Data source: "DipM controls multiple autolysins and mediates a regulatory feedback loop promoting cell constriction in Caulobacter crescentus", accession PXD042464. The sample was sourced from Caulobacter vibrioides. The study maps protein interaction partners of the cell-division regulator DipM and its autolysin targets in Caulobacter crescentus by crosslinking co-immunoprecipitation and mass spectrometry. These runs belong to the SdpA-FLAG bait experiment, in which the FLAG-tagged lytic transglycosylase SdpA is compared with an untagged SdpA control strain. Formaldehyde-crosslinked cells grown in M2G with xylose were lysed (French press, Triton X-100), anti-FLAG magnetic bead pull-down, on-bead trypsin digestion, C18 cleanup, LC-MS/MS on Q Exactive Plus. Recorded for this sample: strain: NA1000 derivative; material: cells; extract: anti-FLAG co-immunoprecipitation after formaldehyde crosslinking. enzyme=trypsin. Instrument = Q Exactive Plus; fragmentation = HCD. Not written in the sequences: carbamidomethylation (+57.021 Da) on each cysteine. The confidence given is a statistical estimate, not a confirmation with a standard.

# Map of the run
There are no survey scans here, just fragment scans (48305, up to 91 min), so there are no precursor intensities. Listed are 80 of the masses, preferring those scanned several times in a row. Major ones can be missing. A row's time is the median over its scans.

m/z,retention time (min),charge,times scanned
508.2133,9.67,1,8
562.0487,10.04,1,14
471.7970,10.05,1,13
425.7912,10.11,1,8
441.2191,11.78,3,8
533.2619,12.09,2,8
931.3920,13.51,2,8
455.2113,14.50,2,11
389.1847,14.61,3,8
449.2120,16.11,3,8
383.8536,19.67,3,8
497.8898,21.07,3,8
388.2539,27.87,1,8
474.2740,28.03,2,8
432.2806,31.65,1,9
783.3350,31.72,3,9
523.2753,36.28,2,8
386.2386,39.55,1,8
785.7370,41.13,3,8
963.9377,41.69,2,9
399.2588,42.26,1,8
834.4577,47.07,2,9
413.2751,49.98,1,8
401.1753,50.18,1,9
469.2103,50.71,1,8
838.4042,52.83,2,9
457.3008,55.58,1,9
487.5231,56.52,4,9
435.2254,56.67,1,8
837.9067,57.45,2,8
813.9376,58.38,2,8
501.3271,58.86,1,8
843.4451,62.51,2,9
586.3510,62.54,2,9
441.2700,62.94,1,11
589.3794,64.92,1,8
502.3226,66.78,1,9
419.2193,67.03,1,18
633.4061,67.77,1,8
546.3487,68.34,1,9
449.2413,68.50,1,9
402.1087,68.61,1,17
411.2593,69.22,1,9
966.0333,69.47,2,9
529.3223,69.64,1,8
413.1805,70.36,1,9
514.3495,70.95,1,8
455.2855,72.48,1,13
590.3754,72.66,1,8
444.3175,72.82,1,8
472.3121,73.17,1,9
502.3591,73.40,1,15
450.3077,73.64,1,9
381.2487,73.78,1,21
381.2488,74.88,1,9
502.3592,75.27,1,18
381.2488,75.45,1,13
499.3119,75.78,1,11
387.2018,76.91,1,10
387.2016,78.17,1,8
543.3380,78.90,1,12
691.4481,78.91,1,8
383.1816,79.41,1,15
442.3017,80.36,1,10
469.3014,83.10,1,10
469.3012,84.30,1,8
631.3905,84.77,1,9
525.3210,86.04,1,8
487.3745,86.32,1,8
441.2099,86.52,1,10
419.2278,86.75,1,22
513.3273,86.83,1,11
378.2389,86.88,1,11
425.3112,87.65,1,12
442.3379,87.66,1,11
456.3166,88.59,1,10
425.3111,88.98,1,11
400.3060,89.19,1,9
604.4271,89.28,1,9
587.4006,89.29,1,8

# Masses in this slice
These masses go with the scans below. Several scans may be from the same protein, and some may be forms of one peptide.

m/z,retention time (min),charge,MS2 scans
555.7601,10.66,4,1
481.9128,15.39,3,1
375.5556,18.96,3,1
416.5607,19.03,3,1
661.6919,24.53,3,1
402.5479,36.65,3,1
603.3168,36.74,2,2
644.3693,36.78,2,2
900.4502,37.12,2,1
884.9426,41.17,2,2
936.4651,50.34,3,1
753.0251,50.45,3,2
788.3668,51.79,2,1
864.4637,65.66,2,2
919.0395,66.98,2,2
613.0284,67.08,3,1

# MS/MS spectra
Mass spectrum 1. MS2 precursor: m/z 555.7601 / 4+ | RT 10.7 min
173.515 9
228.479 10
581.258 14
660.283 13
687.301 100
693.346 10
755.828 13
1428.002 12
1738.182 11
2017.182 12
Sequence: KLAMEHHPDRNGGCENAAGR
Confidence: 0.60
Alternative assignments: something unlisted, probability 0.40
From: Chaperone protein DnaJ (dnaJ, P22305), if the peptide is right
Interpreted peaks: 581.258 [y11^2], 660.283 [y18^3], 687.301 [y13^2], 693.346 [b6-NH3], 755.828 [y14^2]

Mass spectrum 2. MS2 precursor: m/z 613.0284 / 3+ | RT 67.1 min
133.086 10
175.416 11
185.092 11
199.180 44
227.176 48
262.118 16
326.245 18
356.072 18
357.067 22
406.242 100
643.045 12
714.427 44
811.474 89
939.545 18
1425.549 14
Sequence: LLVVAGTPFGAPGAANLLR
Confidence: 0.90
From: Pyruvate kinase (CCNA_02130, A0A0H3C915)
Interpreted peaks: 199.180 [a2], 227.176 [b2], 326.245 [b3], 406.242 [y8^2], 714.427 [y7], 811.474 [y8], 939.545 [y10]

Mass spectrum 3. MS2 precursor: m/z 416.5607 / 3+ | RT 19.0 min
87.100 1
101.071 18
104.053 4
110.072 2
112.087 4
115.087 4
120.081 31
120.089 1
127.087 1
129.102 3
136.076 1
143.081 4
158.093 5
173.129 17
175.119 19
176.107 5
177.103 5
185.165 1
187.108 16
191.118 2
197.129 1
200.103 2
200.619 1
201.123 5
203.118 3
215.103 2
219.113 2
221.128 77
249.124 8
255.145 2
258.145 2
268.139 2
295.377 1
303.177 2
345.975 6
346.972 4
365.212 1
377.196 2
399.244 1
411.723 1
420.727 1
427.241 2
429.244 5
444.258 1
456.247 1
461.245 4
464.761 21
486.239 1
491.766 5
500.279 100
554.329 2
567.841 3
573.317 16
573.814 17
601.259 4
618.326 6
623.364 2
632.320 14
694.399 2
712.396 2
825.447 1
Sequence: TFAAQRPVAMR
Confidence: 0.99
From: Curli production assembly/transport component csgg (CCNA_02207, A0A0H3CBG3)
Interpreted peaks: 101.071 [imm. Q], 104.053 [imm. M], 112.087 [imm. R-NH3], 115.087 [AA-CO internal], 120.081 [imm. F], 143.081 [AA internal], 158.093 [y1-NH3], 175.119 [y1], 191.118 [FA-CO internal], 197.129 [PV internal], 200.103 [AQ internal], 219.113 [FA internal], 221.128 [a2], 249.124 [b2], 365.212 [y6^2], 377.196 [y3], 420.727 [y7-NH3^2], 427.241 [b8-H2O^2], 429.244 [y7^2], 456.247 [y8-NH3^2], 464.761 [y8^2], 491.766 [y9-NH3^2], 500.279 [y9^2], 573.317 [y5], 573.814 [y10^2], 712.396 [y6-NH3]

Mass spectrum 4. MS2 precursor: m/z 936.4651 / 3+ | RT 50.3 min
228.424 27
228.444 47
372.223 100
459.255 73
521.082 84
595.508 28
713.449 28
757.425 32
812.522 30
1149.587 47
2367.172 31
Sequence: KLGTLSIVDGDDSNGWTQYNLASPQK
Confidence: 0.60
Alternative assignments: something unlisted, probability 0.40
From: Curli production assembly/transport component csgg (CCNA_02207, A0A0H3CBG3), if the peptide is right
Interpreted peaks: 372.223 [y3], 459.255 [y4], 713.449 [b7], 757.425 [y7], 812.522 [b8], 1149.587 [y10]

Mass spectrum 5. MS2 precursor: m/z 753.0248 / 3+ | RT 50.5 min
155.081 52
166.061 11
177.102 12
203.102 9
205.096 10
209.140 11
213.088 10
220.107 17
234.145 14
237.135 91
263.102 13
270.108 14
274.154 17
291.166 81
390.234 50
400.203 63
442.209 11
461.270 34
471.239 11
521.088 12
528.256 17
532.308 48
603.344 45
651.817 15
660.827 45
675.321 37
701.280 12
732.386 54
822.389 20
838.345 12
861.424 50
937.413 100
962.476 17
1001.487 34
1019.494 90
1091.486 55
Sequence: VHYAGFFDPGFGTEEAAAVGSK
Confidence: 0.99
From: 2'-deoxycytidine 5'-triphosphate deaminase (CCNA_02320, A0A0H3C8S3)
Interpreted peaks: 155.081 [PG internal], 177.102 [GF-CO internal], 205.096 [GF internal], 209.140 [a2], 213.088 [DP internal], 234.145 [y2], 237.135 [b2], 263.102 [FD internal], 270.108 [DPG internal], 291.166 [y3], 390.234 [y4], 400.203 [b3], 461.270 [y5], 471.239 [b4], 528.256 [b5], 532.308 [y6], 603.344 [y7], 651.817 [y14-H2O^2], 660.827 [y14^2], 675.321 [b6], 732.386 [y8], 822.389 [b7], 861.424 [y9], 937.413 [b8], 962.476 [y10], 1001.487 [y11-H2O], 1019.494 [y11], 1091.486 [b10]

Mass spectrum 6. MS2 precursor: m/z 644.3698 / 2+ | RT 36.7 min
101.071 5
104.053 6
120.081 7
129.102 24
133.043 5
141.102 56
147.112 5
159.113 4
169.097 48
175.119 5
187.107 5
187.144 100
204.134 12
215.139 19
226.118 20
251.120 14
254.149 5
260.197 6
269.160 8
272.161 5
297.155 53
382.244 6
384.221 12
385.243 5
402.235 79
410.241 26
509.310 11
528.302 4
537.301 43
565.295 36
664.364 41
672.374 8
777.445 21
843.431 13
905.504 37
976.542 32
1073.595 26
Sequence: TLPAGAIVYPTGK
Confidence: 0.99
From: Curli production assembly/transport component csgg (CCNA_02207, A0A0H3CBG3)
Interpreted peaks: 129.102 [y1-H2O], 141.102 [PA-CO internal], 147.112 [y1], 169.097 [PA internal], 187.107 [y2-NH3], 187.144 [a2], 204.134 [y2], 215.139 [b2], 226.118 [PAG internal], 297.155 [PAGA internal], 384.221 [y4-H2O], 402.235 [y4], 410.241 [PAGAI internal], 509.310 [PAGAIV internal], 528.302 [y11-H2O^2], 537.301 [y11^2], 565.295 [y5], 664.364 [y6], 777.445 [y7], 905.504 [y9], 976.542 [y10], 1073.595 [y11]

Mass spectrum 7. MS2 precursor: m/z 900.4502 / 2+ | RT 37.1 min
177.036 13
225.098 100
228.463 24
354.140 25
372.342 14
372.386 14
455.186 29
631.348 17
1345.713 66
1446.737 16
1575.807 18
Sequence: SHETPFLLEDGQTVAR
Confidence: 0.90
From: 2'-deoxycytidine 5'-triphosphate deaminase (CCNA_02320, A0A0H3C8S3)
Interpreted peaks: 225.098 [b2], 354.140 [b3], 455.186 [b4], 631.348 [y6], 1345.713 [y12], 1446.737 [y13], 1575.807 [y14]

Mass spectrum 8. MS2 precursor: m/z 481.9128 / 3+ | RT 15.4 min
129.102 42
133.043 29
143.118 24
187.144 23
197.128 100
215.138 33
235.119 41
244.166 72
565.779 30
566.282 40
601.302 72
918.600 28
Sequence: ELAGLCGEKQNPK
Confidence: 0.90
From: Chaperone protein DnaJ (dnaJ, P22305)
Interpreted peaks: 129.102 [y1-H2O], 133.043 [imm. C(cam)], 215.138 [a2], 235.119 [y4-NH3^2], 244.166 [y2], 565.779 [y10^2], 566.282 [y10^2 isotope], 601.302 [y11^2]

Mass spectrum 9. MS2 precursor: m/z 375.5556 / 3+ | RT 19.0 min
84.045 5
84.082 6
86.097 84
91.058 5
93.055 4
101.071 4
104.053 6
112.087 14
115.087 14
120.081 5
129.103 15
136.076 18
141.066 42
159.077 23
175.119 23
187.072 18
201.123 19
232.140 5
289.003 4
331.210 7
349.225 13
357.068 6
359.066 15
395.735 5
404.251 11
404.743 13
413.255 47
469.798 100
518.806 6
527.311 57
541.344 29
Sequence: ADLQRPLVGR
Confidence: 0.99
From: Hypoxanthine-guanine phosphoribosyltransferase (CCNA_02297, A0A0H3CA25)
Interpreted peaks: 84.045 [imm. Q-NH3], 86.097 [imm. L/I], 101.071 [imm. Q], 112.087 [imm. R-NH3], 159.077 [a2], 175.119 [y1], 187.072 [b2], 232.140 [y2], 331.210 [y3], 349.225 [y6^2], 404.743 [y7-NH3^2], 413.255 [y7^2], 469.798 [y8^2], 527.311 [y9^2], 541.344 [y5]

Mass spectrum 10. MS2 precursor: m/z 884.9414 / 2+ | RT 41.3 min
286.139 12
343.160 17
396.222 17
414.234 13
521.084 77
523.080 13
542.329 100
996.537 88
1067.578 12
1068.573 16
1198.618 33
Sequence: GDLGVEMAPEEVPVAQK
Confidence: 0.90
From: Pyruvate kinase (CCNA_02130, A0A0H3C915)
Interpreted peaks: 286.139 [b3], 343.160 [b4], 396.222 [PVAQ internal], 542.329 [y5], 996.537 [y9], 1067.578 [y10], 1198.618 [y11]

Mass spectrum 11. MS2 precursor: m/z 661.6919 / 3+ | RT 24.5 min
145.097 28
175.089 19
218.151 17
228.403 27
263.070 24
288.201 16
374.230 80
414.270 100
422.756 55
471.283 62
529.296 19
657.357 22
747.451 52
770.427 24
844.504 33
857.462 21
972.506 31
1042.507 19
Sequence: TAPTKTEPSEPPPPAPLPR
Confidence: 0.60
Alternative assignments: something unlisted, probability 0.40
From: phosphoenolpyruvate--protein phosphotransferase (CCNA_00571, A0A0H3C647), if the peptide is right
Interpreted peaks: 145.097 [a2], 374.230 [y7^2], 422.756 [y8^2], 471.283 [y9^2], 747.451 [y7], 844.504 [y8], 857.462 [y16^2], 1042.507 [b10]
Apparently also in the isolation window: MAM(ox)DSLQDPVAK, 2+, precursor 661.31. Ions: 218.151 [y2], 414.270 [y4], 529.296 [y5], 657.357 [y6], 972.506 [y9]

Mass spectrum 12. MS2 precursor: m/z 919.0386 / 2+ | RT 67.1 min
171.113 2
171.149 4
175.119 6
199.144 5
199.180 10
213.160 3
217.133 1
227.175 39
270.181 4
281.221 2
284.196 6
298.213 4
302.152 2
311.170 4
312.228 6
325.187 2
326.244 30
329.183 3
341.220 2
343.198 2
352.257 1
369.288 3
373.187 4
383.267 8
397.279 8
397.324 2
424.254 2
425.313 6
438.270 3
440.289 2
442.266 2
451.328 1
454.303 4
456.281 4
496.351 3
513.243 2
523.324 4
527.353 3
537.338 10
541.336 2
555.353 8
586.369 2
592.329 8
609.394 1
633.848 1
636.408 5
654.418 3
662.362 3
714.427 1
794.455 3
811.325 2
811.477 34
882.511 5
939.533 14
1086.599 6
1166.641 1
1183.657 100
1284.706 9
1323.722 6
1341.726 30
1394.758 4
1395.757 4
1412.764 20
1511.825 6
The same neutral mass as scan 2, at another charge and at about the same time. Shared peaks include that scan's b2, b3, y7, y8 and y10.
Sequence: LLVVAGTPFGAPGAANLLR
Confidence: 0.99
From: Pyruvate kinase (CCNA_02130, A0A0H3C915)
Interpreted peaks: 171.113 [VA internal], 171.149 [VV-CO internal], 175.119 [y1], 199.144 [VV internal], 199.180 [a2], 213.160 [LV internal], 227.175 [b2], 270.181 [VVA internal], 302.152 [PFG internal], 312.228 [LVV internal], 326.244 [b3], 329.183 [VAGT internal], 341.220 [NLL internal], 373.187 [PFGA internal], 383.267 [LVVA internal], 425.313 [b4], 496.351 [b5], 586.369 [y5], 592.329 [y12^2], 633.848 [y13-H2O^2], 636.408 [b7-H2O], 654.418 [b7], 662.362 [y14-H2O^2], 714.427 [y7], 794.455 [y8-NH3], 811.477 [y8], 882.511 [y9], 939.533 [y10], 1086.599 [y11], 1166.641 [y12-NH3], 1183.657 [y12], 1284.706 [y13], 1323.722 [y14-H2O], 1341.726 [y14], 1394.758 [y15-H2O], 1395.757 [y15-H2O isotope], 1412.764 [y15], 1511.825 [y16]

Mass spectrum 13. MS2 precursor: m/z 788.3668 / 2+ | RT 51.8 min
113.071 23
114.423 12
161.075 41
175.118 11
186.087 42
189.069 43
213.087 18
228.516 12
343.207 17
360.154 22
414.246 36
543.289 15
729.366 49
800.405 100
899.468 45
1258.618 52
Sequence: GMEPDFVAWEAPAR
Confidence: 0.99
From: Hypoxanthine-guanine phosphoribosyltransferase (CCNA_02297, A0A0H3CA25)
Interpreted peaks: 161.075 [a2], 175.118 [y1], 189.069 [b2], 213.087 [PD internal], 343.207 [y3], 360.154 [PDF internal], 414.246 [y4], 543.289 [y5], 729.366 [y6], 800.405 [y7], 899.468 [y8], 1258.618 [y11]

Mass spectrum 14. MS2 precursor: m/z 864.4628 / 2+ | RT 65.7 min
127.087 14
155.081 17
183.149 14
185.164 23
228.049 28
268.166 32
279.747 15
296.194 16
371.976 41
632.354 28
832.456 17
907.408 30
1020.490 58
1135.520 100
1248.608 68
Sequence: VLGPILDLCDGVMVAR
Confidence: 0.90
From: Pyruvate kinase (CCNA_02130, A0A0H3C915)
Interpreted peaks: 127.087 [GP-CO internal], 155.081 [GP internal], 185.164 [a2], 268.166 [LGP internal], 632.354 [y6], 907.408 [y8], 1020.490 [y9], 1135.520 [y10], 1248.608 [y11]

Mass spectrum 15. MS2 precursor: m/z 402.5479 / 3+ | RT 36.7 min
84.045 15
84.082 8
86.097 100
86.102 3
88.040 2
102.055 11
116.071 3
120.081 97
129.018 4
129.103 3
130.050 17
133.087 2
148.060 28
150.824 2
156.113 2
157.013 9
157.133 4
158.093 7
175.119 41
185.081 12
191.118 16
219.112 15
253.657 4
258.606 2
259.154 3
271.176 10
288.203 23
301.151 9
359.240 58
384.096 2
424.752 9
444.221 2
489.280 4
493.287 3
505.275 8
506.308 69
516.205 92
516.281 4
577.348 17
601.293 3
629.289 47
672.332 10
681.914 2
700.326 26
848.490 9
Sequence: DREDLAFALR
Confidence: 0.99
From: Pyruvate kinase (CCNA_02130, A0A0H3C915)
Interpreted peaks: 84.045 [imm. E-H2O], 86.097 [imm. L/I], 88.040 [a1], 102.055 [imm. E], 120.081 [imm. F], 158.093 [y1-NH3], 175.119 [y1], 191.118 [AF-CO internal], 219.112 [AF internal], 253.657 [y4^2], 258.606 [b4^2], 271.176 [y2-NH3], 288.203 [y2], 359.240 [y3], 489.280 [y4-NH3], 506.308 [y4], 516.205 [b4], 577.348 [y5], 601.293 [a5], 629.289 [b5], 672.332 [a6], 700.326 [b6]

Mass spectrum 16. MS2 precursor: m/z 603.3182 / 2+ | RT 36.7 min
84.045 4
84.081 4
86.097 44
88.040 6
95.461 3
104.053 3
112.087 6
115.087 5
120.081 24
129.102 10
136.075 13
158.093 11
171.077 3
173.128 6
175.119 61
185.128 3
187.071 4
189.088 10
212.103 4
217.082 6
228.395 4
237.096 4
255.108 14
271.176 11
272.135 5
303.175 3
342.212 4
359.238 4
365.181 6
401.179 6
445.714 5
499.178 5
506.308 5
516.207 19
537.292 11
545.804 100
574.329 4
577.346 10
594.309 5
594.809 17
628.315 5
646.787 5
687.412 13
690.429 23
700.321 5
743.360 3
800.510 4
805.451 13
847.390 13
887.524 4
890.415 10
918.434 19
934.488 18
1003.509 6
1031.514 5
Same neutral mass as scan 15, in a different charge state and at about the same time. The peaks in common include that scan's b4, b6, y1, y3, y4 and y5.
Sequence: DREDLAFALR
Confidence: 0.99
From: Pyruvate kinase (CCNA_02130, A0A0H3C915)
Interpreted peaks: 84.045 [imm. E-H2O], 86.097 [imm. L/I], 88.040 [a1], 112.087 [imm. R-NH3], 120.081 [imm. F], 158.093 [y1-NH3], 175.119 [y1], 185.128 [LA internal], 255.108 [b2-NH3], 271.176 [y2-NH3], 272.135 [b2], 342.212 [y3-NH3], 359.238 [y3], 401.179 [b3], 499.178 [b4-NH3], 506.308 [y4], 516.207 [b4], 537.292 [y9-NH3^2], 545.804 [y9^2], 577.346 [y5], 594.309 [precursor-H2O^2], 594.809 [precursor-NH3^2], 690.429 [y6], 700.321 [b6], 805.451 [y7], 847.390 [b7], 918.434 [b8], 934.488 [y8], 1031.514 [b9]

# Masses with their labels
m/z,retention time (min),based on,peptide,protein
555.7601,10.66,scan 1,KLAMEHHPDRNGGCENAAGR (uncertain),"dnaJ, if the peptide is right"
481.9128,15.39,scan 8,ELAGLCGEKQNPK,dnaJ
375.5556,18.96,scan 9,ADLQRPLVGR,Hypoxanthine-guanine phosphoribosyltransferase (A0A0H3CA25)
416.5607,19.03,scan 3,TFAAQRPVAMR,Curli production assembly/transport component csgg (A0A0H3CBG3)
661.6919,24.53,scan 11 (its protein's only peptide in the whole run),TAPTKTEPSEPPPPAPLPR (uncertain),"phosphoenolpyruvate--protein phosphotransferase (A0A0H3C647), if the peptide is right (rests on one peptide)"
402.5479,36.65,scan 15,DREDLAFALR,Pyruvate kinase (A0A0H3C915)
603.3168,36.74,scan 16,DREDLAFALR,Pyruvate kinase (A0A0H3C915)
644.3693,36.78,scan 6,TLPAGAIVYPTGK,Curli production assembly/transport component csgg (A0A0H3CBG3)
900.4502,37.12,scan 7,SHETPFLLEDGQTVAR,2'-deoxycytidine 5'-triphosphate deaminase (A0A0H3C8S3)
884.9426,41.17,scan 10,GDLGVEMAPEEVPVAQK,Pyruvate kinase (A0A0H3C915)
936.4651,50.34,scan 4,KLGTLSIVDGDDSNGWTQYNLASPQK (uncertain),"Curli production assembly/transport component csgg (A0A0H3CBG3), if the peptide is right"
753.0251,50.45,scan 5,VHYAGFFDPGFGTEEAAAVGSK,2'-deoxycytidine 5'-triphosphate deaminase (A0A0H3C8S3)
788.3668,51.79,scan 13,GMEPDFVAWEAPAR,Hypoxanthine-guanine phosphoribosyltransferase (A0A0H3CA25)
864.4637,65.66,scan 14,VLGPILDLCDGVMVAR,Pyruvate kinase (A0A0H3C915)
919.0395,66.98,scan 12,LLVVAGTPFGAPGAANLLR,Pyruvate kinase (A0A0H3C915)
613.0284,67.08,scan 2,LLVVAGTPFGAPGAANLLR,Pyruvate kinase (A0A0H3C915)

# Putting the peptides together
- Scans 2, 10, 12, 14, 15 and 16: 4 peptides of Pyruvate kinase (CCNA_02130, A0A0H3C915). These scans cover residues 175-184, 226-258 and 447-465 of its 476 residues.
- Scans 3 and 6: 2 peptides of Curli production assembly/transport component csgg (CCNA_02207, A0A0H3CBG3). These scans cover residues 255-265 and 277-289 of its 316 residues. Scan 4 may belong here too.
- Scans 5 and 7: 2 peptides of 2'-deoxycytidine 5'-triphosphate deaminase (CCNA_02320, A0A0H3C8S3). These scans cover residues 262-283 and 290-305 of its 341 residues.
- Scans 9 and 13: 2 peptides of Hypoxanthine-guanine phosphoribosyltransferase (CCNA_02297, A0A0H3CA25). These scans cover residues 103-112 and 157-170 of its 193 residues.